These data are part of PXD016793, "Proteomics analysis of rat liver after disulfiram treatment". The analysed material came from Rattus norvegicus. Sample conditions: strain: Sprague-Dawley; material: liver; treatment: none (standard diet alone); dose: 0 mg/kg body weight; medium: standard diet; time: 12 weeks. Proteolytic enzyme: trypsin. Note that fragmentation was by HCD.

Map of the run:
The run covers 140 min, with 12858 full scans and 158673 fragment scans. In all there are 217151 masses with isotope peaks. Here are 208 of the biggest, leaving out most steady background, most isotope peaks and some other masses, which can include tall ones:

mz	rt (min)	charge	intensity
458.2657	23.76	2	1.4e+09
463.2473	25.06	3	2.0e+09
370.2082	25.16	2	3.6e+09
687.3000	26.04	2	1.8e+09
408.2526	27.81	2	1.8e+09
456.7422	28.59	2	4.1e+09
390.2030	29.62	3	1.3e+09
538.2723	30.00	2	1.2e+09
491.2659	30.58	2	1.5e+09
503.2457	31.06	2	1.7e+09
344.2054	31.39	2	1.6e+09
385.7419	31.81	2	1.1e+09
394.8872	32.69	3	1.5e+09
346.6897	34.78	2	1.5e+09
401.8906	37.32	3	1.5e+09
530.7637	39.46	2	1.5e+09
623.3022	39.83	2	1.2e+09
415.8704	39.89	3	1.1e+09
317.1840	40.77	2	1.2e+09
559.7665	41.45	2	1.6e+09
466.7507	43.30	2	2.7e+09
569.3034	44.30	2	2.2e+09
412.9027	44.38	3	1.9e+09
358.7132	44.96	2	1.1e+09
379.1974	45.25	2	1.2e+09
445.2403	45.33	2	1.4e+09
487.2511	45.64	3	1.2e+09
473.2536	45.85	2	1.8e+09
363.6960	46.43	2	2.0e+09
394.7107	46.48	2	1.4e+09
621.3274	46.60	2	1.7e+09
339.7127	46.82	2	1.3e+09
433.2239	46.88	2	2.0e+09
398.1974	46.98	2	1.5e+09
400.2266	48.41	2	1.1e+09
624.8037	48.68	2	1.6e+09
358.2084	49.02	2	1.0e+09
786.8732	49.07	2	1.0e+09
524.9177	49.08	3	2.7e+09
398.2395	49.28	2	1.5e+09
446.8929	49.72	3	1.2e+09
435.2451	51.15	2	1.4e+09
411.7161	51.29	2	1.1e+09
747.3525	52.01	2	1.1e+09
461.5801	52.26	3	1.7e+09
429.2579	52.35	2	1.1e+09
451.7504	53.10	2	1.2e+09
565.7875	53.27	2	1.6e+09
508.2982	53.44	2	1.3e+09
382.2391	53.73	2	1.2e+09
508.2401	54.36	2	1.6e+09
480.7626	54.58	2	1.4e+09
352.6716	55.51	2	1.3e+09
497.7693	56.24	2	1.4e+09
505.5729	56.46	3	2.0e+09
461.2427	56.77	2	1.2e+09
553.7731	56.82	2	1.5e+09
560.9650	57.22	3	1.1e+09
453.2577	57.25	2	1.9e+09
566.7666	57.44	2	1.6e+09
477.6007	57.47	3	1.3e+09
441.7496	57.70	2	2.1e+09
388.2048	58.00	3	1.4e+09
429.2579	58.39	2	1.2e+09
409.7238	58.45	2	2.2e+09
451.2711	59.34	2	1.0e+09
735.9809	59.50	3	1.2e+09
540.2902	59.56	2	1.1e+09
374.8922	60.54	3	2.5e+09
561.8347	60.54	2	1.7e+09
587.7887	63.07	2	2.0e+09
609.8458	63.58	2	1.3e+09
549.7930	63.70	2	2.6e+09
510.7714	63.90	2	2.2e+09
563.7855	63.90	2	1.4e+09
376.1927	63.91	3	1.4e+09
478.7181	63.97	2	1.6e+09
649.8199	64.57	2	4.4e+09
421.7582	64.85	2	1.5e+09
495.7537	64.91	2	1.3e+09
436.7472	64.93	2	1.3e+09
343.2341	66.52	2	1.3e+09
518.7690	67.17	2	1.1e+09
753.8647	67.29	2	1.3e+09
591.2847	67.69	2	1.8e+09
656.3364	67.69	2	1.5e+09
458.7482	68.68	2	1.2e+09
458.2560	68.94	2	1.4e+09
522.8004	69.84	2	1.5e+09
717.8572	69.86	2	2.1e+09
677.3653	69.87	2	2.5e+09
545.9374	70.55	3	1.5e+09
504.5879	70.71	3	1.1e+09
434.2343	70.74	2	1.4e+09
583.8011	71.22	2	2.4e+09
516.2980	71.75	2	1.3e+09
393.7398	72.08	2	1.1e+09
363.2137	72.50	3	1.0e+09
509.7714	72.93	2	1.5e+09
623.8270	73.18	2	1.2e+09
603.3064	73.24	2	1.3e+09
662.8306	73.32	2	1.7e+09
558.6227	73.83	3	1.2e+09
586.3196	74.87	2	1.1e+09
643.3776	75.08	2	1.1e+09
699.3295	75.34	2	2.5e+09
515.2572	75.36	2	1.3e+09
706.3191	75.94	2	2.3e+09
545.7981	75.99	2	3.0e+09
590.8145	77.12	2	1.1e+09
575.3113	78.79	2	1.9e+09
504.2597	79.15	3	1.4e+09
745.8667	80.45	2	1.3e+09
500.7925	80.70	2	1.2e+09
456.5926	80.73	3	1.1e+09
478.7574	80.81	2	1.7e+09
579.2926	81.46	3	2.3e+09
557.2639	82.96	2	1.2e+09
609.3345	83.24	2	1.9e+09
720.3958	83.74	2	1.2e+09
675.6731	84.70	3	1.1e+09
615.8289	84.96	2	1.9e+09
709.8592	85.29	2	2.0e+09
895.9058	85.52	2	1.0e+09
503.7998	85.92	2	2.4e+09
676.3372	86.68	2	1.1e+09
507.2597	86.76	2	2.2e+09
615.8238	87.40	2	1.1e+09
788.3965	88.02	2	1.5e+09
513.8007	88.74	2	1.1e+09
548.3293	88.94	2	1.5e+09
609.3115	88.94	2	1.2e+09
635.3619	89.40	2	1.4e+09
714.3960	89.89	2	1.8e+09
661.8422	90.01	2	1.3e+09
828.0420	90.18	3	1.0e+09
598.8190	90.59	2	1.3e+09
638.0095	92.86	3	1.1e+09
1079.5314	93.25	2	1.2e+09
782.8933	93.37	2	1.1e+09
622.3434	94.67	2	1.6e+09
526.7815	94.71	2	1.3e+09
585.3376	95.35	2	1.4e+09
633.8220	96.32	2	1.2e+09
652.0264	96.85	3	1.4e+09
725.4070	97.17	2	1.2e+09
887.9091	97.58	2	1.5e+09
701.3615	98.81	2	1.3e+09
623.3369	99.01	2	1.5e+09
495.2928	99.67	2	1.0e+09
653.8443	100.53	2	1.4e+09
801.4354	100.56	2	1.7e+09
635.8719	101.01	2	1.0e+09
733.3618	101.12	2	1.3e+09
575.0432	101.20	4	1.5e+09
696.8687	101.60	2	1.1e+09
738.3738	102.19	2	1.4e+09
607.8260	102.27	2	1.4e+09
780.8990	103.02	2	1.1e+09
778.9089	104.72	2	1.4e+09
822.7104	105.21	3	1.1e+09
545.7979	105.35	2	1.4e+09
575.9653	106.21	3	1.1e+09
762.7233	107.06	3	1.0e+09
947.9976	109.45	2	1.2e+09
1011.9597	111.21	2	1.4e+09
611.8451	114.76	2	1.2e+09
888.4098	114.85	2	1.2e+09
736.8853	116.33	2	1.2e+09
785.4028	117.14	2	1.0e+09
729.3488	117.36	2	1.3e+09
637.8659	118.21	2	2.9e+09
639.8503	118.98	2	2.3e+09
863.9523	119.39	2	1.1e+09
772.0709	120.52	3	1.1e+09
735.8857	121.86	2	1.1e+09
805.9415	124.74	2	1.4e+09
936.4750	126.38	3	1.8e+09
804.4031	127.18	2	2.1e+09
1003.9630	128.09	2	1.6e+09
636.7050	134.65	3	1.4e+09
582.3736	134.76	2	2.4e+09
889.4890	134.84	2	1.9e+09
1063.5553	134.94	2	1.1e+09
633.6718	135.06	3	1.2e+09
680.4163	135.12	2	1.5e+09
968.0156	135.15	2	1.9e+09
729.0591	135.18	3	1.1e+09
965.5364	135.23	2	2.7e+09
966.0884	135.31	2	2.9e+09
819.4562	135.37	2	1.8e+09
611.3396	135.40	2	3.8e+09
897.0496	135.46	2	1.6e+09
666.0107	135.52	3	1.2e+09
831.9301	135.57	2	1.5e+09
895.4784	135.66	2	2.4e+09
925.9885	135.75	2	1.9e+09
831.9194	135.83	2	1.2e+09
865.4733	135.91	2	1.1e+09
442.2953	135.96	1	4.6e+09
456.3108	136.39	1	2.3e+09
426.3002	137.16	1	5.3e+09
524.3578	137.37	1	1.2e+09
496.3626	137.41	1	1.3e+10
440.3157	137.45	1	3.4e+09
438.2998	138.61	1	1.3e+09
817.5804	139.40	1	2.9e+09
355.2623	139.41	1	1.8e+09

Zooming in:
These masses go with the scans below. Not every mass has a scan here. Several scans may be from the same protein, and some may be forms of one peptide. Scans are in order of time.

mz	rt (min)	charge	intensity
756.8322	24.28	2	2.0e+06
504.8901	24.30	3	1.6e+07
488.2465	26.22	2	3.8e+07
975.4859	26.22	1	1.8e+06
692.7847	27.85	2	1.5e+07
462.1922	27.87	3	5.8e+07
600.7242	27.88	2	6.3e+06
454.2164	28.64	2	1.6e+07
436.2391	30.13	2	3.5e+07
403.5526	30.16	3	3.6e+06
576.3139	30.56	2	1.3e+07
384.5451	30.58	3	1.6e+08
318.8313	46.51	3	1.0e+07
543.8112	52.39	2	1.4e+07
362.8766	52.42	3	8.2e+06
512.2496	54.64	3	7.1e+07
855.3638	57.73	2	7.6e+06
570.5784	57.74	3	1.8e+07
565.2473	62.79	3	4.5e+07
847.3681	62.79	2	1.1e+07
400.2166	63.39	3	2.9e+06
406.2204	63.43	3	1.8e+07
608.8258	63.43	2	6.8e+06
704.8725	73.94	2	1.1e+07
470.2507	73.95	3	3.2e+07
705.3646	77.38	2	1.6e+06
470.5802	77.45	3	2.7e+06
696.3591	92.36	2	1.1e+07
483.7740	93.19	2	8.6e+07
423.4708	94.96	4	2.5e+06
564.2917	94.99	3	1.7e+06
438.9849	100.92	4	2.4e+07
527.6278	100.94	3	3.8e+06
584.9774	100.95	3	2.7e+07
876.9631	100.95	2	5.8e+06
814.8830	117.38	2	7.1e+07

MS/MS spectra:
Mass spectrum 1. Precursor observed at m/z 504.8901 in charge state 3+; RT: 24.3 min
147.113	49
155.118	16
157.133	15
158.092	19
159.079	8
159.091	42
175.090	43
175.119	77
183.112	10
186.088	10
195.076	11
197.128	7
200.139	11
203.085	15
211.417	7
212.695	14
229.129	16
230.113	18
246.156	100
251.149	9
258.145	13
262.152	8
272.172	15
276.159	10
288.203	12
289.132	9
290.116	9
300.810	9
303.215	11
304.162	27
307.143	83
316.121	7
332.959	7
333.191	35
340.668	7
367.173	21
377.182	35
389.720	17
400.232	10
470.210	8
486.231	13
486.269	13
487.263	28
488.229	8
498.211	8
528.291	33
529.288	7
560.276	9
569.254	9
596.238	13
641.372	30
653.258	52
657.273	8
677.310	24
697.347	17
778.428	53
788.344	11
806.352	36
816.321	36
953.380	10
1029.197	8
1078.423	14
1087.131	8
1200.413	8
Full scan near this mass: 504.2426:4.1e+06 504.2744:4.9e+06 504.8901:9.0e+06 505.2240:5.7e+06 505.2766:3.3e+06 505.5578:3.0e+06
Ions assigned:
* 147.113 = y1 +K
* 307.143 = y2 +C[Carbamidomethyl]
* 596.238 = y5 +SSD
* 653.258 = y6 +G
* 816.321 = y7 +Y
* 953.380 = y8 +H
* 657.273 = y11²⁺ +ISC[Carbamidomethyl]
* 200.139 = b2 +KA
* 697.347 = b6
* 289.132 = y2-H2O
* 290.116 = y2-NH3
* 183.112 = b2-NH3
* 340.668 = b6-NH3²⁺
* 498.211 = int. ISC[Carbamidomethyl]H
Top candidate: KAISC[Carbamidomethyl]HYGSSDC[Carbamidomethyl]K
P(correct): 99%
Other candidates: none found
Looks chimeric with: TQHIQQPR, 2+, precursor 504.27. Ions: y1 175.119, b2 230.113, y2 272.172, b3 367.173, y3 400.232, y4 528.291, y5 641.372, y6 778.428

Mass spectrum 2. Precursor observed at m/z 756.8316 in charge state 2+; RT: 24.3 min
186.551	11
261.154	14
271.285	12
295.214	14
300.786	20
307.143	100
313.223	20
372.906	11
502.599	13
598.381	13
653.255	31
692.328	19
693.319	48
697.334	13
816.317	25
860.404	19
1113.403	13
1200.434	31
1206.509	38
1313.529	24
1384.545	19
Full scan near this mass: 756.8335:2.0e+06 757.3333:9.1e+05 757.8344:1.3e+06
Same neutral mass as scan 1, at another charge and at about the same time. The peaks in common include scan 1's b6, y2, y6 and y7.
Ions assigned:
* 307.143 = y2 +C[Carbamidomethyl]K
* 653.255 = y6
* 816.317 = y7 +Y
* 1113.403 = y9 +C[Carbamidomethyl]H
* 1200.434 = y10 +S
* 1313.529 = y11 +I
* 1384.545 = y12 +A
* 313.223 = b3 +KAI
* 697.334 = b6 +SC[Carbamidomethyl]H
* 860.404 = b7 +Y
* 1206.509 = b11
* 295.214 = b3-H2O
Top candidate: KAISC[Carbamidomethyl]HYGSSDC[Carbamidomethyl]K
P(correct): 99%
Other candidates: none found

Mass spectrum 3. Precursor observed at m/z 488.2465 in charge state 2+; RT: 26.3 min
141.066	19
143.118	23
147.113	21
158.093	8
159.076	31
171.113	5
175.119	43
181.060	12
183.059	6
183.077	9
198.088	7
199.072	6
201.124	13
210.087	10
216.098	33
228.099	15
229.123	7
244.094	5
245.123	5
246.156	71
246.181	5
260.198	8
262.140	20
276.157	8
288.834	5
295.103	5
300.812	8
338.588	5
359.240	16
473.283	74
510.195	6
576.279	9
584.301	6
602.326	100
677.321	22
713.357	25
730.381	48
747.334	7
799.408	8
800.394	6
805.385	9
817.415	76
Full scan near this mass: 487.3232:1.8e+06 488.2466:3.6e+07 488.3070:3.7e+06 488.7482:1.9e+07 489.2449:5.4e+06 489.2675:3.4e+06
Ions assigned:
* 175.119 = y1 +R
* 246.156 = y2 +A
* 359.240 = y3 +I
* 473.283 = y4 +N
* 602.326 = y5 +E
* 730.381 = y6 +Q
* 817.415 = y7 +S
* 159.076 = b2 +GT
* 158.093 = y1-NH3
* 713.357 = y6-NH3
* 799.408 = y7-H2O
* 800.394 = y7-NH3
* 141.066 = b2-H2O
* 228.099 = b3-H2O
* 198.088 = int. SQ-H2O
* 216.098 = int. SQ
* 244.094 = int. EN
Top candidate: GTSQENIAR
P(correct): 99%
Other candidates: none found

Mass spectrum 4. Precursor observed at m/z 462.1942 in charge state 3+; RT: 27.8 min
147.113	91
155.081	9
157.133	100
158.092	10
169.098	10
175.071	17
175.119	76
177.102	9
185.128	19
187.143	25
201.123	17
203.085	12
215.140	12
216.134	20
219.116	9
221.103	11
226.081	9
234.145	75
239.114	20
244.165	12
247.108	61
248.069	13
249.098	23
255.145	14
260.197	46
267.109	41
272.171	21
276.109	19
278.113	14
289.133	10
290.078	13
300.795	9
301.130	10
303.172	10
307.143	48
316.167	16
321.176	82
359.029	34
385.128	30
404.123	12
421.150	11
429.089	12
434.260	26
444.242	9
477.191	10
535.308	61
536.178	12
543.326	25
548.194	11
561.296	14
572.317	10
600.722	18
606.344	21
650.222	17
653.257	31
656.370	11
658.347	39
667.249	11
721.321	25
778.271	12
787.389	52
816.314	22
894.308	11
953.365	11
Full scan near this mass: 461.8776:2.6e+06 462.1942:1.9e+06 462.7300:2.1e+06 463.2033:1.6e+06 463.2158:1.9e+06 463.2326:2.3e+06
Relative to scan 1, the neutral mass is about 128.09 Da lighter. The peaks in common include scan 1's y1, y2, y6, y7 and y8.
Ions assigned:
* 147.113 = y1 +K
* 307.143 = y2 +C[Carbamidomethyl]
* 653.257 = y6
* 816.314 = y7 +Y
* 953.365 = y8 +H
* 477.191 = y8²⁺
* 600.722 = y10²⁺ +SC[Carbamidomethyl]
* 185.128 = b2 +AI
* 289.133 = y2-H2O
* 157.133 = a2
* 244.165 = a3
* 385.128 = int. SC[Carbamidomethyl]H
* 548.194 = int. SC[Carbamidomethyl]HY
Top candidate: AISC[Carbamidomethyl]HYGSSDC[Carbamidomethyl]K
P(correct): 98%
Other candidates: none found

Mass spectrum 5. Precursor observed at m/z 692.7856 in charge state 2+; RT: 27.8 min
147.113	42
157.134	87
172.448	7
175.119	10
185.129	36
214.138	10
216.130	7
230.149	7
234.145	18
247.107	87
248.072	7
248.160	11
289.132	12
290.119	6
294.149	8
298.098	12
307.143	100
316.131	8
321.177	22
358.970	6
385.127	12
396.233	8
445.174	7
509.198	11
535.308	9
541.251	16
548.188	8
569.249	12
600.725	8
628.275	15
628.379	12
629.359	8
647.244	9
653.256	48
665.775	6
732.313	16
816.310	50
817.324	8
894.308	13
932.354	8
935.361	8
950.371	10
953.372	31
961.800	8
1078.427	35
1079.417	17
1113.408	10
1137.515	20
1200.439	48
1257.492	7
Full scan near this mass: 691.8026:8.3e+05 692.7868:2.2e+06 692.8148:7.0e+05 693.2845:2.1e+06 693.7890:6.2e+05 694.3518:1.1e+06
The same neutral mass as scan 4, in a different charge state and at about the same time. The peaks in common include scan 4's b2, y1, y2, y6, y7, y8 and y10²⁺.
Ions assigned:
* 147.113 = y1 +K
* 307.143 = y2 +C[Carbamidomethyl]
* 509.198 = y4 +SD
* 653.256 = y6 +GS
* 816.310 = y7 +Y
* 953.372 = y8 +H
* 1113.408 = y9 +C[Carbamidomethyl]
* 1200.439 = y10 +S
* 600.725 = y10²⁺
* 185.129 = b2 +AI
* 569.249 = b5 +SC[Carbamidomethyl]H
* 732.313 = b6 +Y
* 1078.427 = b10
* 289.132 = y2-H2O
* 290.119 = y2-NH3
* 935.361 = y8-H2O
* 157.134 = a2
* 541.251 = a5
* 248.072 = int. SC[Carbamidomethyl]
* 298.098 = int. C[Carbamidomethyl]H
* 385.127 = int. SC[Carbamidomethyl]H
* 548.188 = int. SC[Carbamidomethyl]HY
Top candidate: AISC[Carbamidomethyl]HYGSSDC[Carbamidomethyl]K
P(correct): 99%
Other candidates: none found

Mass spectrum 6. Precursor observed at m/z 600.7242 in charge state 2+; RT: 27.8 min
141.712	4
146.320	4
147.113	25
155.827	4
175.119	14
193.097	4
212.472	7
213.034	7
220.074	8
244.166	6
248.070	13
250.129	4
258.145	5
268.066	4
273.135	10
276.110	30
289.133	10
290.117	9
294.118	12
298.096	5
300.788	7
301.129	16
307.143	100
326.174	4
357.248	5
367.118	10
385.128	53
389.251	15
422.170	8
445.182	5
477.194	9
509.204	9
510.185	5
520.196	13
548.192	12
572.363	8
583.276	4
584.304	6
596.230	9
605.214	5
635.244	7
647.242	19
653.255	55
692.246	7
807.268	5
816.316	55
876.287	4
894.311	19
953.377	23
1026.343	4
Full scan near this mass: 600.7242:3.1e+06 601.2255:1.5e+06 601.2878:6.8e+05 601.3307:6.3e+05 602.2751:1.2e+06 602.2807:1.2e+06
Against scan 5, this peptide measures about 184.12 Da lighter. The two peak together, so the shorter may have broken off the longer in the ion source. The peaks in common include that scan's y1, y2, y4, y6, y7 and y8. Shifted by that mass: scan 5's b5 to 385.128 (b3 here), b6 to 548.192 (b4 here), b10 to 894.311 (b8 here).
Ions assigned:
* 147.113 = y1 +K
* 307.143 = y2 +C[Carbamidomethyl]
* 422.170 = y3 +D
* 509.204 = y4 +S
* 596.230 = y5 +S
* 653.255 = y6 +G
* 816.316 = y7 +Y
* 953.377 = y8 +H
* 477.194 = y8²⁺
* 248.070 = b2 +SC[Carbamidomethyl]
* 385.128 = b3 +H
* 548.192 = b4 +Y
* 605.214 = b5 +G
* 692.246 = b6 +S
* 894.311 = b8 +SD
* 289.133 = y2-H2O
* 290.117 = y2-NH3
* 635.244 = y6-H2O
* 367.118 = b3-H2O
* 876.287 = b8-H2O
* 220.074 = a2
* 520.196 = a4
* 273.135 = int. HY-CO
* 298.096 = int. C[Carbamidomethyl]H
* 301.129 = int. HY
* 445.182 = int. HYGS
Top candidate: SC[Carbamidomethyl]HYGSSDC[Carbamidomethyl]K
P(correct): 99%
Other candidates: none found

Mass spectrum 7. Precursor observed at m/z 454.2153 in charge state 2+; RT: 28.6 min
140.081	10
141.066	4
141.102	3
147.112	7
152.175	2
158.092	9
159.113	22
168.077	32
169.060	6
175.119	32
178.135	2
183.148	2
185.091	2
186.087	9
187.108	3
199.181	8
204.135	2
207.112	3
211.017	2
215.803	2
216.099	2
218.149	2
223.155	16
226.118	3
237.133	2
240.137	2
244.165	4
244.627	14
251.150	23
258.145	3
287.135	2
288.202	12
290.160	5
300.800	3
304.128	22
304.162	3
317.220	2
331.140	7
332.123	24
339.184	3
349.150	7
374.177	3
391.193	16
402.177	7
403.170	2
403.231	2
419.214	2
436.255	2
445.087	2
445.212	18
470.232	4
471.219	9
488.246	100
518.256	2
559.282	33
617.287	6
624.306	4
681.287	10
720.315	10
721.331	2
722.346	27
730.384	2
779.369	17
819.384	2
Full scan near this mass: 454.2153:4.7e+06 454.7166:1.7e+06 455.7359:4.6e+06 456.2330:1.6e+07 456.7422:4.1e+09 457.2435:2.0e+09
Ions assigned:
* 175.119 = y1 +R
* 304.162 = y2 +E
* 391.193 = y3 +S
* 488.246 = y4 +P
* 244.627 = y4²⁺
* 559.282 = y5 +A
* 722.346 = y6 +Y
* 779.369 = y7 +G
* 186.087 = b2 +QG
* 349.150 = b3 +Y
* 287.135 = y2-NH3
* 470.232 = y4-H2O
* 471.219 = y4-NH3
* 168.077 = b2-H2O
* 169.060 = b2-NH3
* 331.140 = b3-H2O
* 332.123 = b3-NH3
* 402.177 = b4-H2O
* 158.092 = a2
* 445.212 = prec-H2O²⁺
* 185.091 = int. PS
Top candidate: QGYAPSER
P(correct): 99%
Other candidates: none found

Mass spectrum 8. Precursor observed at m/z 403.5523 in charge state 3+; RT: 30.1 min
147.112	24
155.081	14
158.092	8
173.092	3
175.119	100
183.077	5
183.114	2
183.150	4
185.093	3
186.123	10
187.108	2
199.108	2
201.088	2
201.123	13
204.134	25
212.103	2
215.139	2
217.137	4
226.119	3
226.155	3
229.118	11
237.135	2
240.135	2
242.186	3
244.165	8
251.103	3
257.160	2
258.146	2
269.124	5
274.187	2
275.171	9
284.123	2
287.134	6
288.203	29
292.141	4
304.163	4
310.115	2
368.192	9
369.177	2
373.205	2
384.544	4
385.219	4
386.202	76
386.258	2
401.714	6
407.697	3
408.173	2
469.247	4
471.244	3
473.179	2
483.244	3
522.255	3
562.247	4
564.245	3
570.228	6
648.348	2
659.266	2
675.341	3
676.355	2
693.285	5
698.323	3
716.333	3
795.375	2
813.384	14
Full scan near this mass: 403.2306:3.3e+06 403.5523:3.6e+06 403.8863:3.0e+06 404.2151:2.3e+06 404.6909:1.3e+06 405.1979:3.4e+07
Ions assigned:
* 147.112 = y1 +K
* 244.165 = y2 +P
* 522.255 = y4 +DY
* 716.333 = y5 +H[Carbamidomethyl]
* 813.384 = y6 +P
* 471.244 = y7²⁺ +K
* 384.544 = y9³⁺ +PL
* 155.081 = b2 +GP
* 401.714 = b7²⁺
* 483.244 = b8²⁺ +Y
* 226.155 = y2-H2O
* 698.323 = y5-H2O
* 795.375 = y6-H2O
Top candidate: GPLKPH[Carbamidomethyl]DYPK
P(correct): 75%
Other candidates: none found

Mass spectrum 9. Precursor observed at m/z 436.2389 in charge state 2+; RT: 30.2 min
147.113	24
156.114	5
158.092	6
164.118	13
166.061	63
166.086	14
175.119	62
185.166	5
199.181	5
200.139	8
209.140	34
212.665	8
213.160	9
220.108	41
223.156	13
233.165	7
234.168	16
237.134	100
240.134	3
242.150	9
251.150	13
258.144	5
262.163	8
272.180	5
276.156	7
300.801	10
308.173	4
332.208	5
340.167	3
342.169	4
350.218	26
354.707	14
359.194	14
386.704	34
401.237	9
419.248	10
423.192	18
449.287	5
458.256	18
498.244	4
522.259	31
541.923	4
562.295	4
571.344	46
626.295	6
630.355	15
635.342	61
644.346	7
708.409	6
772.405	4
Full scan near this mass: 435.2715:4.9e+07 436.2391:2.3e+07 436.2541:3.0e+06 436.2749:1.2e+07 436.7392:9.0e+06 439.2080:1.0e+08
Ions assigned:
* 147.113 = y1 +K
* 276.156 = y2 +E
* 423.192 = y3 +M[Oxidation]
* 522.259 = y4 +V
* 635.342 = y5 +L
* 772.405 = y6 +H
* 386.704 = y6²⁺
* 237.134 = b2 +VH
* 350.218 = b3 +L
* 449.287 = b4 +V
* 258.144 = y2-H2O
* 359.194 = y3-CH4SO
* 571.344 = y5-CH4SO
* 708.409 = y6-CH4SO
* 354.707 = y6-CH4SO²⁺
* 332.208 = b3-H2O
* 209.140 = a2
* 185.166 = int. LV-CO
* 213.160 = int. LV
* 223.156 = int. HL-CO
* 251.150 = int. HL
Top candidate: VHLVM[Oxidation]EK
P(correct): 99%
Other candidates: none found

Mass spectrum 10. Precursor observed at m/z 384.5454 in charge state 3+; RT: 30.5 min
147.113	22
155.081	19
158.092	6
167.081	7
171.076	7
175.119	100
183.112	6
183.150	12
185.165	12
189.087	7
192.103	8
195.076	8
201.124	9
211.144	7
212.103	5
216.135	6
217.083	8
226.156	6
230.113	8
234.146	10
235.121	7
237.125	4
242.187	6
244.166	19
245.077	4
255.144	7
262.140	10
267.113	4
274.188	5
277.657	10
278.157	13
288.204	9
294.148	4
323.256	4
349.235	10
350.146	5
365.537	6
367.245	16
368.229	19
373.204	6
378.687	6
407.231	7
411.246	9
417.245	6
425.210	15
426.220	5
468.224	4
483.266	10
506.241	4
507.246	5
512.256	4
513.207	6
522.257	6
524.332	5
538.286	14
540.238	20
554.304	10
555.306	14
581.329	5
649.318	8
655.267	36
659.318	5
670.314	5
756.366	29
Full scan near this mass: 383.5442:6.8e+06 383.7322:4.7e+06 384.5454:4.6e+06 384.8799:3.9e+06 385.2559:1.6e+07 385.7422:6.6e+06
Ions assigned:
* 147.113 = y1 +K
* 244.166 = y2 +P
* 407.231 = y3 +Y
* 522.257 = y4 +D
* 659.318 = y5 +H
* 756.366 = y6 +P
* 378.687 = y6²⁺
* 365.537 = y9³⁺ +PLK
* 155.081 = b2 +GP
* 373.204 = b7²⁺
* 226.156 = y2-H2O
Top candidate: GPLKPHDYPK
P(correct): 99%
Other candidates: none found

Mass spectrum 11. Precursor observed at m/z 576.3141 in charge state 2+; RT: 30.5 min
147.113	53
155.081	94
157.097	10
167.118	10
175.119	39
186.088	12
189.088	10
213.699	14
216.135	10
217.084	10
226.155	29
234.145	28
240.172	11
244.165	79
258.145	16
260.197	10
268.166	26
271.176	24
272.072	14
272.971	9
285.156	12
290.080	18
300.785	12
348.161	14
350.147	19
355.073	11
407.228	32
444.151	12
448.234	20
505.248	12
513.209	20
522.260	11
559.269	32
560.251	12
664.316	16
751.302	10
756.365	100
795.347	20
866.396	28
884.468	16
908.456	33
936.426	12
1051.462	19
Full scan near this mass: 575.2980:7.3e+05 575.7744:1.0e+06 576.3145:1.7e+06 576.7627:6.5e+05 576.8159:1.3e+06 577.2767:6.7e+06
Same neutral mass as scan 10, at another charge and at about the same time. The peaks in common include that scan's b2, y1, y2, y3, y4 and y6.
Ions assigned:
* 147.113 = y1 +K
* 244.165 = y2 +P
* 407.228 = y3 +Y
* 522.260 = y4 +D
* 756.365 = y6 +PH
* 884.468 = y7 +K
* 155.081 = b2 +GP
* 268.166 = b3 +L
* 908.456 = b8
* 226.155 = y2-H2O
* 240.172 = a3
* 350.147 = int. PHD
* 513.209 = int. PHDY
Top candidate: GPLKPHDYPK
P(correct): 99%
Other candidates: none found

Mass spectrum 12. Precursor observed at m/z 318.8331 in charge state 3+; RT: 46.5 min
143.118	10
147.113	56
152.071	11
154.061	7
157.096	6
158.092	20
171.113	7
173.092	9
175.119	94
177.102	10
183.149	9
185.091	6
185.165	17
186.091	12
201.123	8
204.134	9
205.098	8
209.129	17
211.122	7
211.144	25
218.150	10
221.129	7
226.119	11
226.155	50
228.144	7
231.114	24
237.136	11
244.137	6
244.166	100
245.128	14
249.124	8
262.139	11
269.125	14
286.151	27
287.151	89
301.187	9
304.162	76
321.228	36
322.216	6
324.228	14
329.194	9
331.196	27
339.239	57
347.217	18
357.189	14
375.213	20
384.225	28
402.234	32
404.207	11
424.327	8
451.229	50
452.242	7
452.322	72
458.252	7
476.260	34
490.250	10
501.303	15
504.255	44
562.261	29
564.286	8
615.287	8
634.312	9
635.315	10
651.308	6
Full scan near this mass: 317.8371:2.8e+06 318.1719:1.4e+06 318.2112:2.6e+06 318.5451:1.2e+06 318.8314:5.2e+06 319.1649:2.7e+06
Ions assigned:
* 175.119 = y1 +R
* 304.162 = y2 +E
* 451.229 = y3 +F
* 226.119 = y3²⁺
* 651.308 = y5 +AE
* 404.207 = y6²⁺ +R
* 375.213 = b3 +FRA
* 504.255 = b4 +E
* 158.092 = y1-NH3
* 286.151 = y2-H2O
* 562.261 = y4-H2O
* 287.151 = b2-NH3
* 347.217 = a3
* 476.260 = a4
* 357.189 = int. RAE
Top candidate: FRAEFER
P(correct): 90%
Other candidates: none found

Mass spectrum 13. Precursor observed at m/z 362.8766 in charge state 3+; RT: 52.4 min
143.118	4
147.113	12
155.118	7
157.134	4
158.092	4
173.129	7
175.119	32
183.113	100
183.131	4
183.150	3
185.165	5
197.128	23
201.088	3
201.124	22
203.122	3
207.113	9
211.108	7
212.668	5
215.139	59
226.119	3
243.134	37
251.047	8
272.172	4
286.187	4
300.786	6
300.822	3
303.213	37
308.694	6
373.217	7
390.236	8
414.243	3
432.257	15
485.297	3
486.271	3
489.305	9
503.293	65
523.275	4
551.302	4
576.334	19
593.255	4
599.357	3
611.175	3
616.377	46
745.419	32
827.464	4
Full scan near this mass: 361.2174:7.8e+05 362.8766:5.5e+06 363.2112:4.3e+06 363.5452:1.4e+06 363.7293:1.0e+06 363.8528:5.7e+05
Ions assigned:
* 175.119 = y1 +R
* 303.213 = y2 +K
* 432.257 = y3 +E
* 503.293 = y4 +A
* 616.377 = y5 +I
* 308.694 = y5²⁺
* 745.419 = y6 +E
* 373.217 = y6²⁺
* 158.092 = y1-NH3
* 286.187 = y2-NH3
* 414.243 = y3-H2O
* 486.271 = y4-NH3
* 599.357 = y5-NH3
* 211.108 = b2-H2O
* 201.124 = a2
* 201.088 = int. AE
* 215.139 = int. IE-CO
* 243.134 = int. IE
Top candidate: EVIEIAEKR
P(correct): 99%
Other candidates: none found

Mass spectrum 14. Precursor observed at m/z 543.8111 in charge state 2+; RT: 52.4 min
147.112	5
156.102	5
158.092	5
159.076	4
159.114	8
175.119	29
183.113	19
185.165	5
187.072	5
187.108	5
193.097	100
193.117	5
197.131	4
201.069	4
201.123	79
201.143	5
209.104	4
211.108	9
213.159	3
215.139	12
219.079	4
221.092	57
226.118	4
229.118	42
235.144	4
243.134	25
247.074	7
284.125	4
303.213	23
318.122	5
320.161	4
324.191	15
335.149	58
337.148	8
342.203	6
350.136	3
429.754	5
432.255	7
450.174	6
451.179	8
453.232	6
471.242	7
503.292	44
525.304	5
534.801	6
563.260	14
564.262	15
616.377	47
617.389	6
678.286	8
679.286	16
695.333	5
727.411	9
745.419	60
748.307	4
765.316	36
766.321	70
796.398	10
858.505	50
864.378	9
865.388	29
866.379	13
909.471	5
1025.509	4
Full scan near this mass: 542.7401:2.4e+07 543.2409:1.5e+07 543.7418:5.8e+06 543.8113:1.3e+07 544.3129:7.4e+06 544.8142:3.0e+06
Same neutral mass as scan 13, in a different charge state and at about the same time. Shared peaks include that scan's y1, y2, y3, y4, y5 and y6.
Ions assigned:
* 175.119 = y1 +R
* 303.213 = y2 +K
* 432.255 = y3 +E
* 503.292 = y4 +A
* 616.377 = y5 +I
* 745.419 = y6 +E
* 858.505 = y7 +I
* 429.754 = y7²⁺
* 229.118 = b2 +EV
* 342.203 = b3 +I
* 471.242 = b4 +E
* 158.092 = y1-NH3
* 727.411 = y6-H2O
* 211.108 = b2-H2O
* 324.191 = b3-H2O
* 453.232 = b4-H2O
* 201.123 = a2
* 534.801 = prec-H2O²⁺
* 185.165 = int. VI-CO
* 213.159 = int. VI
* 215.139 = int. IE-CO
* 243.134 = int. IE
Top candidate: EVIEIAEKR
P(correct): 99%
Other candidates: none found
Looks chimeric with: GYVSDIDC[Carbamidomethyl]R, 2+, precursor 542.74. Ions: b2 221.092, b3 320.161, y2 335.149, y3 450.174, y4 563.260, y5 678.286, y6 765.316

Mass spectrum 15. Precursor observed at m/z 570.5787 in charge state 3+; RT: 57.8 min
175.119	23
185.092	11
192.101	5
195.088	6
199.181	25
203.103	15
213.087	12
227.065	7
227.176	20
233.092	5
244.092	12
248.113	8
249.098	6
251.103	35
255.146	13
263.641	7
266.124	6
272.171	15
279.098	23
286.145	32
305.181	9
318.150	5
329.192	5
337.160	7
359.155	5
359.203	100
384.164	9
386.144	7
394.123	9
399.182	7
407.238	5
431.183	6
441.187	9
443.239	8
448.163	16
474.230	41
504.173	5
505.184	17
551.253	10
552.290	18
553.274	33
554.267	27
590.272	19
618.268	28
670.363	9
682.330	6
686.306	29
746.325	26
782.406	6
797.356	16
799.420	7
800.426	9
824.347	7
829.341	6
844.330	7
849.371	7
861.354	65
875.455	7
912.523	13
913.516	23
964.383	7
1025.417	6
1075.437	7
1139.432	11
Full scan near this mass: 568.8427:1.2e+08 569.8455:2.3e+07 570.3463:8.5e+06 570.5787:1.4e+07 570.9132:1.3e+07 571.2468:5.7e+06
Ions assigned:
* 175.119 = y1 +R
* 272.171 = y2 +P
* 359.203 = y3 +S
* 474.230 = y4 +D
* 286.145 = y5²⁺ +P
* 686.306 = y6 +D
* 849.371 = y7 +Y
* 964.383 = y8 +D
* 448.163 = b3 +M[Oxidation]YH
* 505.184 = b4 +G
* 618.268 = b5 +I
* 746.325 = b6 +Q
* 861.354 = b7 +D
* 431.183 = b7²⁺
* 1139.432 = b9 +YD
* 255.146 = y2-NH3
* 553.274 = y5-H2O
* 1075.437 = y9-NH3
* 384.164 = b3-CH4SO
* 441.187 = b4-CH4SO
* 244.092 = b4-H2O²⁺
* 554.267 = b5-CH4SO
* 682.330 = b6-CH4SO
* 797.356 = b7-CH4SO
* 844.330 = b7-NH3
* 590.272 = a5
* 185.092 = int. SP
* 195.088 = int. HG
* 213.087 = int. DP
* 251.103 = int. DY-CO
* 279.098 = int. DY
* 394.123 = int. DYD
Top candidate: M[Oxidation]YHGIQDYDPDSPR
P(correct): 99%
Other candidates: none found

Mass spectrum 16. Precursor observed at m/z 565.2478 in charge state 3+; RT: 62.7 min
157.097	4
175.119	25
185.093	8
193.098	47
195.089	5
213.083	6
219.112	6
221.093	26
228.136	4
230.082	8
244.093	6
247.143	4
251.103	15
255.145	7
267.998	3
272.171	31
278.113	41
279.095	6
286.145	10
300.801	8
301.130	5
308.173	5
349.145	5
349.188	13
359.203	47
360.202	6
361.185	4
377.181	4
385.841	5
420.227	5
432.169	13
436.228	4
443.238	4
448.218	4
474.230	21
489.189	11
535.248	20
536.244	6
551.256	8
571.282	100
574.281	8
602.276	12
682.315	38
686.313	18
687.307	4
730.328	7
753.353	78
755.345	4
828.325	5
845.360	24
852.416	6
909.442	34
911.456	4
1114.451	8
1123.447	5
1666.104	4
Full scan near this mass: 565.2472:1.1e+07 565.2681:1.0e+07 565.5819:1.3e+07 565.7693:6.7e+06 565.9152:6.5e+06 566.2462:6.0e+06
Against scan 15, the neutral mass is about 15.99 Da lighter. Recurring here: that scan's y1, y2, y3, y4, y5²⁺ and y6. Moved by the same mass: scan 15's b3 to 432.169, b4 to 489.189, b5 to 602.276, b6 to 730.328, b7 to 845.360.
Ions assigned:
* 175.119 = y1 +R
* 272.171 = y2 +P
* 359.203 = y3 +S
* 474.230 = y4 +D
* 571.282 = y5 +P
* 286.145 = y5²⁺
* 686.313 = y6 +D
* 432.169 = b3 +MYH
* 489.189 = b4 +G
* 602.276 = b5 +I
* 730.328 = b6 +Q
* 845.360 = b7 +D
* 1123.447 = b9 +YD
* 255.145 = y2-NH3
* 574.281 = a5
* 157.097 = int. SP-CO
* 185.093 = int. SP
* 195.089 = int. HG
* 244.093 = int. QD
* 251.103 = int. DY-CO
* 279.095 = int. DY
* 301.130 = int. YH
* 308.173 = int. HGI
* 436.228 = int. HGIQ
Top candidate: MYHGIQDYDPDSPR
P(correct): 99%
Other candidates: none found
Looks chimeric with: GYGVAFSSGER, 2+, precursor 565.27. Ions: b2 221.093, b3 278.113, y3 361.185, b4 377.181, b5 448.218, y5 535.248, b7 682.315, y7 753.353, y8 852.416, y9 909.442

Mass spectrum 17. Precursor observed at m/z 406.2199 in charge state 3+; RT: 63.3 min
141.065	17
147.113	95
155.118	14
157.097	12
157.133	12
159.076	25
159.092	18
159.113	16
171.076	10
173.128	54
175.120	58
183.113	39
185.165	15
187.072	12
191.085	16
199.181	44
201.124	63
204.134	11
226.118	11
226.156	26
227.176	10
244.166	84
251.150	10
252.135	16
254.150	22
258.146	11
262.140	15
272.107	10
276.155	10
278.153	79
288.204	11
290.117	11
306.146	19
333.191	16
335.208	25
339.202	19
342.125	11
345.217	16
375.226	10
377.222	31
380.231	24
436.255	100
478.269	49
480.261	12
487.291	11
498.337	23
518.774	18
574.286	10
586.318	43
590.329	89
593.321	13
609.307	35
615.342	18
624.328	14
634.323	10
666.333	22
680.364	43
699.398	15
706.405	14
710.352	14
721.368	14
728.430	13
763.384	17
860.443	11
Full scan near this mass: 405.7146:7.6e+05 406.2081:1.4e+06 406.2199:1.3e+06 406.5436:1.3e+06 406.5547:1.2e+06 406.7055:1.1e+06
Ions assigned:
* 147.113 = y1 +K
* 278.153 = y2 +M
* 377.222 = y3 +V
* 478.269 = y4 +T
* 609.307 = y5 +M
* 666.333 = y6 +G
* 763.384 = y7 +P
* 860.443 = y8 +P
* 339.202 = b3-H2O
* 436.255 = b4-H2O
* 590.329 = b6-H2O
* 721.368 = b7-H2O
* 201.124 = a2
* 252.135 = int. PPG
* 272.107 = int. GMT-H2O
* 290.117 = int. GMT
* 380.231 = int. KPPG
Top candidate: EVKPPGMTVMK
P(correct): 99%
Other candidates: none found

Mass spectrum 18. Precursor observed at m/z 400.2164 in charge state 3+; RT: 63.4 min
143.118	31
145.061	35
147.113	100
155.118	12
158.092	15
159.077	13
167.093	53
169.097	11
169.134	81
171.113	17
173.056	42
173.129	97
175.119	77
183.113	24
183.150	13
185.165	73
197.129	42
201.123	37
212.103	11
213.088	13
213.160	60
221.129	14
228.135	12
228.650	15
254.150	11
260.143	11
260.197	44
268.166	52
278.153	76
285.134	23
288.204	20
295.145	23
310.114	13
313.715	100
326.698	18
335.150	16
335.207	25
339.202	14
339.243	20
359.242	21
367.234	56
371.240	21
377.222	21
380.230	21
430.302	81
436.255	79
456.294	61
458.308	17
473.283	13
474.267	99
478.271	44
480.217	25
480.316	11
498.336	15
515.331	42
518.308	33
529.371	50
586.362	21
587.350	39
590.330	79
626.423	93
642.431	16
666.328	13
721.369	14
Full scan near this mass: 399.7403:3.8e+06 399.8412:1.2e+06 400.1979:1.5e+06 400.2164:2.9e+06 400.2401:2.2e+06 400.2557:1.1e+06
Against scan 17, the neutral mass is about 18.01 Da lighter. The peaks in common include scan 17's y1, y2, y3, y4 and y6.
Ions assigned:
* 147.113 = y1 +K
* 278.153 = y2 +M
* 377.222 = y3 +V
* 478.271 = y4 +T
* 666.328 = y6 +GM
* 339.202 = b3 +[Glu->pyro-Glu]-EVK
* 436.255 = b4 +P
* 590.330 = b6 +PG
* 721.369 = b7 +M
* 260.143 = y2-H2O
* 183.113 = a2
Top candidate: [Glu->pyro-Glu]-EVKPPGMTVMK
P(correct): 55%
Other candidates: none found

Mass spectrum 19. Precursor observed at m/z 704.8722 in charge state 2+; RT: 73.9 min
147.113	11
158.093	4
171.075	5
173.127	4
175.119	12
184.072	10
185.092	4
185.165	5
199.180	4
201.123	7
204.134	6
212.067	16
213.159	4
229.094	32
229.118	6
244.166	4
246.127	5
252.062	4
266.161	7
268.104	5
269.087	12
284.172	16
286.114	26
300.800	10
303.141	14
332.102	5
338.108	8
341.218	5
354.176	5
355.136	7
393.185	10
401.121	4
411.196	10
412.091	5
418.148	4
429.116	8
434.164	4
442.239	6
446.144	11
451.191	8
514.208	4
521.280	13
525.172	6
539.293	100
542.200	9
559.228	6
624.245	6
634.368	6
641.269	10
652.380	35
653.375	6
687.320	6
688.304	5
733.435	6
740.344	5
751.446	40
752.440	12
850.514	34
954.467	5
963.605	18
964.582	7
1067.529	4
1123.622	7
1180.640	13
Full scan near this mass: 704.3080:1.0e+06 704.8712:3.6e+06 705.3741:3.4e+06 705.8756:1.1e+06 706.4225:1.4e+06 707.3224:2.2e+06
Ions assigned:
* 147.113 = y1 +K
* 284.172 = y2 +H
* 442.239 = y4 +GT
* 539.293 = y5 +P
* 652.380 = y6 +L
* 751.446 = y7 +V
* 850.514 = y8 +V
* 963.605 = y9 +L
* 1123.622 = y10 +C[Carbamidomethyl]
* 1180.640 = y11 +G
* 229.094 = b2 +NN
* 286.114 = b3 +G
* 446.144 = b4 +C[Carbamidomethyl]
* 559.228 = b5 +L
* 266.161 = y2-H2O
* 521.280 = y5-H2O
* 634.368 = y6-H2O
* 733.435 = y7-H2O
* 212.067 = b2-NH3
* 268.104 = b3-H2O
* 269.087 = b3-NH3
* 429.116 = b4-NH3
* 542.200 = b5-NH3
* 641.269 = b6-NH3
* 740.344 = b7-NH3
* 418.148 = a4
* 185.165 = int. LV-CO
* 213.159 = int. LV
* 332.102 = int. NGC[Carbamidomethyl]
* 393.185 = int. PGTH
Top candidate: NNGC[Carbamidomethyl]LVVLPGTHK
P(correct): 99%
Other candidates: none found

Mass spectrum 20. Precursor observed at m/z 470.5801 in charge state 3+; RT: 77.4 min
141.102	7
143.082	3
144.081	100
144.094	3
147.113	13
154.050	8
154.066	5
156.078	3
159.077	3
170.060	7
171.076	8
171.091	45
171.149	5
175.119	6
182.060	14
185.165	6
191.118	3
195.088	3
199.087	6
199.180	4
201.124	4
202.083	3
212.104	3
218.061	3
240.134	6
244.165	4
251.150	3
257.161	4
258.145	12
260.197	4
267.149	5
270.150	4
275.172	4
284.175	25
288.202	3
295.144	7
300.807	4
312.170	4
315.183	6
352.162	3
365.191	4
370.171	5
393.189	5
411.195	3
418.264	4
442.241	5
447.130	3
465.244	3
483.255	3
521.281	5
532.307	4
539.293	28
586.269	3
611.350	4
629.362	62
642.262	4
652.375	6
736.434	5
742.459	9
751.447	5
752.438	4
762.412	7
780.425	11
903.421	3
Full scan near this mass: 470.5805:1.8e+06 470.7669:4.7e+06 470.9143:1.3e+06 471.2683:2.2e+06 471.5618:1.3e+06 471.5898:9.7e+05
Against scan 19, the neutral mass is about 0.99 Da heavier. The peaks in common include that scan's y1, y2, y4, y5, y6 and y7. Moved by the same mass: that scan's b4 to 447.130.
Ions assigned:
* 147.113 = y1 +K
* 284.175 = y2 +H
* 442.241 = y4 +GT
* 539.293 = y5 +P
* 270.150 = y5²⁺
* 652.375 = y6 +L
* 751.447 = y7 +V
* 447.130 = b4
* 521.281 = y5-H2O
* 202.083 = a2
Top candidate: NN[Deamidated]GC[Carbamidomethyl]LVVLPGTHK
P(correct): 85%
Other candidates: N[Deamidated]NGC[Carbamidomethyl]LVVLPGTHK (15%)

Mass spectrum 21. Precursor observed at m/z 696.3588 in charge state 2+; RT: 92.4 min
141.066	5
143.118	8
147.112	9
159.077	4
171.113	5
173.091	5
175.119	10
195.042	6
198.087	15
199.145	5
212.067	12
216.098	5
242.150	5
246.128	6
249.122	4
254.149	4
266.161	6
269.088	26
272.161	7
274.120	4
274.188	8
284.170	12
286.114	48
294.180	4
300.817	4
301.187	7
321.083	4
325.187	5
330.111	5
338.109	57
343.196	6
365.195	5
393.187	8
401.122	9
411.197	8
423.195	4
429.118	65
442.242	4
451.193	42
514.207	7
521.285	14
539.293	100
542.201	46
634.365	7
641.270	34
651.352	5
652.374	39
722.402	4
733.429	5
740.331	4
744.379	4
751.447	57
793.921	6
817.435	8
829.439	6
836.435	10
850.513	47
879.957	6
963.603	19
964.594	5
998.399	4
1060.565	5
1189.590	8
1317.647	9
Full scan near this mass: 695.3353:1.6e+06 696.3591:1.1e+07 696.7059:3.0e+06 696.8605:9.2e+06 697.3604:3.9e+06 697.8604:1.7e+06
Ions assigned:
* 147.112 = y1 +K
* 284.170 = y2 +H
* 442.242 = y4 +GT
* 539.293 = y5 +P
* 652.374 = y6 +L
* 751.447 = y7 +V
* 850.513 = y8 +V
* 963.603 = y9 +L
* 212.067 = b2 +N[Ammonia-loss]N
* 269.088 = b3 +G
* 429.118 = b4 +C[Carbamidomethyl]
* 542.201 = b5 +L
* 641.270 = b6 +V
* 740.331 = b7 +V
* 266.161 = y2-H2O
* 521.285 = y5-H2O
* 634.365 = y6-H2O
* 733.429 = y7-H2O
* 195.042 = b2-NH3
* 401.122 = a4
* 514.207 = a5
* 141.066 = int. GT-H2O
* 159.077 = int. GT
* 199.145 = int. VV
* 246.128 = int. C[Carbamidomethyl]L-CO
* 274.120 = int. C[Carbamidomethyl]L
* 393.187 = int. PGTH
Top candidate: N[Ammonia-loss]NGC[Carbamidomethyl]LVVLPGTHK
P(correct): 35%
Other candidates: NN[Ammonia-loss]GC[Carbamidomethyl]LVVLPGTHK (35%)

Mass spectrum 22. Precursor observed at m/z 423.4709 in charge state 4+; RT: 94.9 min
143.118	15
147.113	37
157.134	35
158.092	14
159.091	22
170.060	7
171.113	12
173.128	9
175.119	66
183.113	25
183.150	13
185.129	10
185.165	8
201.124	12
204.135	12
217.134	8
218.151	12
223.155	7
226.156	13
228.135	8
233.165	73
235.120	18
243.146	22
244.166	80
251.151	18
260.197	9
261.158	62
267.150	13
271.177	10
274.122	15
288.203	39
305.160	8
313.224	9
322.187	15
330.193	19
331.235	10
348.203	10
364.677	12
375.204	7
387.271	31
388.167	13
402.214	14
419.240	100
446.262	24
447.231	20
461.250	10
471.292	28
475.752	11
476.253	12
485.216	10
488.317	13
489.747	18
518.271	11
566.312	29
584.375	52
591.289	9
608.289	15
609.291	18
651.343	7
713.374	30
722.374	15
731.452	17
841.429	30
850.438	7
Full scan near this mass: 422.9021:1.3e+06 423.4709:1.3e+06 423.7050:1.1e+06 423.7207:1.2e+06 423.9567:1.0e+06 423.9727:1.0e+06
Ions assigned:
* 175.119 = y1 +R
* 322.187 = y2 +F
* 419.240 = y3 +P
* 566.312 = y4 +F
* 713.374 = y5 +F
* 850.438 = y6 +H
* 235.120 = b2 +HP
* 348.203 = b3 +L
* 364.677 = b6²⁺ +HQD
* 841.429 = b7 +L
* 489.747 = b8²⁺ +H
* 158.092 = y1-NH3
* 305.160 = y2-NH3
* 402.214 = y3-NH3
* 330.193 = b3-H2O
* 591.289 = int. PLHQD
Top candidate: HPLHQDLHFFPFR
P(correct): 99%
Other candidates: none found

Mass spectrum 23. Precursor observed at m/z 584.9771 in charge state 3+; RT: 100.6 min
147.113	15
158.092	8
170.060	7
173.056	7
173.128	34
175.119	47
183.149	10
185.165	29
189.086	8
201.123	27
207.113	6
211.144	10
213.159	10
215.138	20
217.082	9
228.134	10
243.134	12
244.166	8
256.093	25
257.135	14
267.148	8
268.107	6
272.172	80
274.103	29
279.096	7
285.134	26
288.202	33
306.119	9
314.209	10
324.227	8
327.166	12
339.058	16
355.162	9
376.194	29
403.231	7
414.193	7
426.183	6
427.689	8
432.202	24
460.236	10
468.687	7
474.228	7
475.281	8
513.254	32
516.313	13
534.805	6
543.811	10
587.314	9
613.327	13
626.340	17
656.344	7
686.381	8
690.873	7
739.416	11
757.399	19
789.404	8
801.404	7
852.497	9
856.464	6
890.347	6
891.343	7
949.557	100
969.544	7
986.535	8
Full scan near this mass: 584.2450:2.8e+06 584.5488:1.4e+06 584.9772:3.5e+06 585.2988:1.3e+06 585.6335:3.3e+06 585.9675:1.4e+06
Ions assigned:
* 175.119 = y1 +R
* 376.194 = y4 +GSG
* 513.254 = y5 +H
* 626.340 = y6 +I
* 739.416 = y7 +L
* 852.497 = y8 +L
* 949.557 = y9 +P
* 475.281 = y9²⁺
* 543.811 = y10²⁺ +H
* 690.873 = y12²⁺ +FF
* 173.056 = b2 +GD
* 274.103 = b3 +T
* 158.092 = y1-NH3
* 534.805 = y10-H2O²⁺
* 256.093 = b3-H2O
* 355.162 = b4-H2O
* 324.227 = int. PLL
* 432.202 = int. FFH
Top candidate: GDTVFFHPLLIHGSGR
P(correct): 99%
Other candidates: none found

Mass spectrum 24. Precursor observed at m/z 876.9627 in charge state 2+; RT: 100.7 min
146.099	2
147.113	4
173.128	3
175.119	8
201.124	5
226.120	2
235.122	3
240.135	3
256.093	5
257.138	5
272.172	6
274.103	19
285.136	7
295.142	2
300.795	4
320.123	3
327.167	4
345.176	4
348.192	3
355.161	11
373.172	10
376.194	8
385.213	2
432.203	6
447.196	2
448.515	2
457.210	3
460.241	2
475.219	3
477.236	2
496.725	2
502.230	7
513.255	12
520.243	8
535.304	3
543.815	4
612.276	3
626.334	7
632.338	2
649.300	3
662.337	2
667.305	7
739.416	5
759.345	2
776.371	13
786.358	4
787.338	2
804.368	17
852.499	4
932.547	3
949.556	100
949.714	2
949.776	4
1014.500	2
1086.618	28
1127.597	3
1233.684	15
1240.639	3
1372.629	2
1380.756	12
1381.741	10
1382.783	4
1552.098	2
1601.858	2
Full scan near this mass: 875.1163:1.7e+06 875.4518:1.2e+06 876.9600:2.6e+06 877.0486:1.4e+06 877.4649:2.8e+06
The same neutral mass as scan 23, at another charge and at about the same time. Shared peaks include that scan's y1, y4, y5, y6, y7, y8, y9 and y10²⁺.
Ions assigned:
* 175.119 = y1 +R
* 376.194 = y4 +GSG
* 513.255 = y5 +H
* 626.334 = y6 +I
* 739.416 = y7 +L
* 852.499 = y8 +L
* 949.556 = y9 +P
* 1086.618 = y10 +H
* 543.815 = y10²⁺
* 1233.684 = y11 +F
* 1380.756 = y12 +F
* 274.103 = b3 +GDT
* 373.172 = b4 +V
* 520.243 = b5 +F
* 667.305 = b6 +F
* 804.368 = b7 +H
* 1014.500 = b9 +PL
* 1127.597 = b10 +L
* 932.547 = y9-NH3
* 535.304 = y10-NH3²⁺
* 256.093 = b3-H2O
* 355.161 = b4-H2O
* 502.230 = b5-H2O
* 649.300 = b6-H2O
* 786.358 = b7-H2O
* 345.176 = a4
* 776.371 = a7
* 173.128 = int. TV-CO
* 201.124 = int. TV
* 257.138 = int. FH-CO
* 285.136 = int. FH
* 295.142 = int. FF
* 348.192 = int. TVF
* 432.203 = int. FFH
Top candidate: GDTVFFHPLLIHGSGR
P(correct): 99%
Other candidates: none found

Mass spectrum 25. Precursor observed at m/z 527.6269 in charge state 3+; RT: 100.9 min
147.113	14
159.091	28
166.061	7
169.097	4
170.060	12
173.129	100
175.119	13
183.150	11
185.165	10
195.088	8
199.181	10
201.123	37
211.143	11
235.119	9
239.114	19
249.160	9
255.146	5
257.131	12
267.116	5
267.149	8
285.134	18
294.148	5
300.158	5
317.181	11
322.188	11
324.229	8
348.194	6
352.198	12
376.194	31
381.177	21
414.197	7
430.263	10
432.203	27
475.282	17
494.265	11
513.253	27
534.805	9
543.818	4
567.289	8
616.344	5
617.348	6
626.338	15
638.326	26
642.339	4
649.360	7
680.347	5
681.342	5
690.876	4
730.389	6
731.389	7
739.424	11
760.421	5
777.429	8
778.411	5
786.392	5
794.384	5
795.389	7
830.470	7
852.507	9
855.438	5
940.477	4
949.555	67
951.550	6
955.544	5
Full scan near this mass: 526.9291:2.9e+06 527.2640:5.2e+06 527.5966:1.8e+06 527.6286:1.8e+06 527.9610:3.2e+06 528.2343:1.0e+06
Relative to scan 23, this peptide measures about 172.05 Da lighter. The two peak together, so the shorter may have broken off the longer in the ion source. Recurring here: scan 23's y5, y6, y7, y8, y9, y9²⁺, y10²⁺ and y12²⁺.
Ions assigned:
* 175.119 = y1 +R
* 376.194 = y4 +GSG
* 513.253 = y5 +H
* 257.131 = y5²⁺
* 626.338 = y6 +I
* 739.424 = y7 +L
* 852.507 = y8 +L
* 949.555 = y9 +P
* 475.282 = y9²⁺
* 543.818 = y10²⁺ +H
* 617.348 = y11²⁺ +F
* 690.876 = y12²⁺ +F
* 201.123 = b2 +TV
* 348.194 = b3 +F
* 955.544 = b8
* 173.129 = a2
* 183.150 = int. PL-CO
* 195.088 = int. HG
* 211.143 = int. PL
* 235.119 = int. HP
* 285.134 = int. FH
* 324.229 = int. PLL
* 432.203 = int. FFH
Top candidate: TVFFHPLLIHGSGR
P(correct): 99%
Other candidates: none found

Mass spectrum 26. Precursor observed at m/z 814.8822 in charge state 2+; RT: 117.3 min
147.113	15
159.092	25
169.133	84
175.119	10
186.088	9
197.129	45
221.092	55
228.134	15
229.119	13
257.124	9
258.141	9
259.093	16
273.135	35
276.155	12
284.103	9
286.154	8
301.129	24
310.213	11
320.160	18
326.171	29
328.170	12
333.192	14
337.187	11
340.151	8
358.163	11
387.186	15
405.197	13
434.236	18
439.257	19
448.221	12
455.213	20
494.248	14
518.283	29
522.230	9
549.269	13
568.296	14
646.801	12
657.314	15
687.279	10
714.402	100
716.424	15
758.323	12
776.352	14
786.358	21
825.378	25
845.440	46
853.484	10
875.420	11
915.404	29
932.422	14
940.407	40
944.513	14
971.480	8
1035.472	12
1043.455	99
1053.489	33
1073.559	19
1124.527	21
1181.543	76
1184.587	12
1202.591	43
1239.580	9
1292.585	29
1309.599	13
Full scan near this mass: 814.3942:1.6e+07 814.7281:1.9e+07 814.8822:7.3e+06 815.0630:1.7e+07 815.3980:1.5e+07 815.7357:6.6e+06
Ions assigned:
* 147.113 = y1 +K
* 333.192 = y2 +W
* 434.236 = y3 +T
* 549.269 = y4 +D
* 825.378 = y6 +FE
* 940.407 = y7 +D
* 1053.489 = y8 +L
* 1124.527 = y9 +A
* 1181.543 = y10 +G
* 1309.599 = y11 +Q
* 221.092 = b2 +YG
* 320.160 = b3 +V
* 448.221 = b4 +Q
* 1035.472 = y8-H2O
* 1292.585 = y11-NH3
* 257.124 = int. QGA
* 159.092 = imm(W)
Top candidate: YGVQGALDFEDTWK
P(correct): 99%
Other candidates: none found
Looks chimeric with: VWAHYEEQPVEEVMPVLEEK, 3+, precursor 814.39. Ions: y2 276.155, b2 286.154, y3 405.197, b4 494.248, y4 518.283, b5 657.314, y6 714.402, b6 786.358, y7 845.440, b7 915.404, y8 944.513, b8 1043.455, y9 1073.559, y10 1202.591, b10 1239.580

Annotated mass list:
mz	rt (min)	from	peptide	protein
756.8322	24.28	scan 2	KAISC[Carbamidomethyl]HYGSSDC[Carbamidomethyl]K	Phyh
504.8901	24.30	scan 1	KAISC[Carbamidomethyl]HYGSSDC[Carbamidomethyl]K	Phyh
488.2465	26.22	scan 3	GTSQENIAR	Phyh
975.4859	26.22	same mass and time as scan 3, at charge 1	GTSQENIAR	Phyh
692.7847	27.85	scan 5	AISC[Carbamidomethyl]HYGSSDC[Carbamidomethyl]K	Phyh
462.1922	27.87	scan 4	AISC[Carbamidomethyl]HYGSSDC[Carbamidomethyl]K	Phyh
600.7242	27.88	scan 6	SC[Carbamidomethyl]HYGSSDC[Carbamidomethyl]K	Phyh
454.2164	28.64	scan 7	QGYAPSER	Phyh
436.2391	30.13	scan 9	VHLVM[Oxidation]EK	Phyh
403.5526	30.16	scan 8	GPLKPH[Carbamidomethyl]DYPK (uncertain)	Phyh, if the peptide is right
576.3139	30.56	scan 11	GPLKPHDYPK	Phyh
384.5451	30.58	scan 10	GPLKPHDYPK	Phyh
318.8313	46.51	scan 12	FRAEFER	Phyh
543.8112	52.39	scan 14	EVIEIAEKR	Phyh
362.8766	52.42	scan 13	EVIEIAEKR	Phyh
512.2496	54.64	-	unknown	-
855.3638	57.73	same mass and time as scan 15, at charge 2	M[Oxidation]YHGIQDYDPDSPR	Phyh
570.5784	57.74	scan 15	M[Oxidation]YHGIQDYDPDSPR	Phyh
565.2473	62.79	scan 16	MYHGIQDYDPDSPR	Phyh
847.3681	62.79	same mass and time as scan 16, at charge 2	MYHGIQDYDPDSPR	Phyh
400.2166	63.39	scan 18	[Glu->pyro-Glu]-EVKPPGMTVMK (uncertain)	Phyh, if the peptide is right
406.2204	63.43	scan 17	EVKPPGMTVMK	Phyh
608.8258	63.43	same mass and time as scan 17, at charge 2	EVKPPGMTVMK	Phyh
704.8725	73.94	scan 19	NNGC[Carbamidomethyl]LVVLPGTHK	Phyh
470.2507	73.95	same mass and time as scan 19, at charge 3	NNGC[Carbamidomethyl]LVVLPGTHK	Phyh
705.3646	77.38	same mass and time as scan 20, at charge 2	NN[Deamidated]GC[Carbamidomethyl]LVVLPGTHK (site uncertain)	Phyh
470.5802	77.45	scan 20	NN[Deamidated]GC[Carbamidomethyl]LVVLPGTHK (site uncertain)	Phyh
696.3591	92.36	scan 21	N[Ammonia-loss]NGC[Carbamidomethyl]LVVLPGTHK (only a guess)	Phyh, if the peptide is right
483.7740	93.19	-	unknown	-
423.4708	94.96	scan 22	HPLHQDLHFFPFR	Phyh
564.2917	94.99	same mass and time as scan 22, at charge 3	HPLHQDLHFFPFR	Phyh
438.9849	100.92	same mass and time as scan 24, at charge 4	GDTVFFHPLLIHGSGR	Phyh
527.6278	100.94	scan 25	TVFFHPLLIHGSGR	Phyh
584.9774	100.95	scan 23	GDTVFFHPLLIHGSGR	Phyh
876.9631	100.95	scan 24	GDTVFFHPLLIHGSGR	Phyh
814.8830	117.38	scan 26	YGVQGALDFEDTWK	Phyh

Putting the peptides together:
- Scans 1, 2, 3, 4, 5, 6, 7, 9, 10, 11, 12, 13, 14, 15, 16, 17, 19, 20, 22, 23, 24, 25 and 26: 16 peptides of Phytanoyl-CoA dioxygenase, peroxisomal (Phyh, P57093). These scans cover residues 81-87, 92-102, 109-116, 172-184, 202-224, 232-268, 276-288 and 294-325 of its 338 residues. Scans 8, 18 and 21 may belong here too.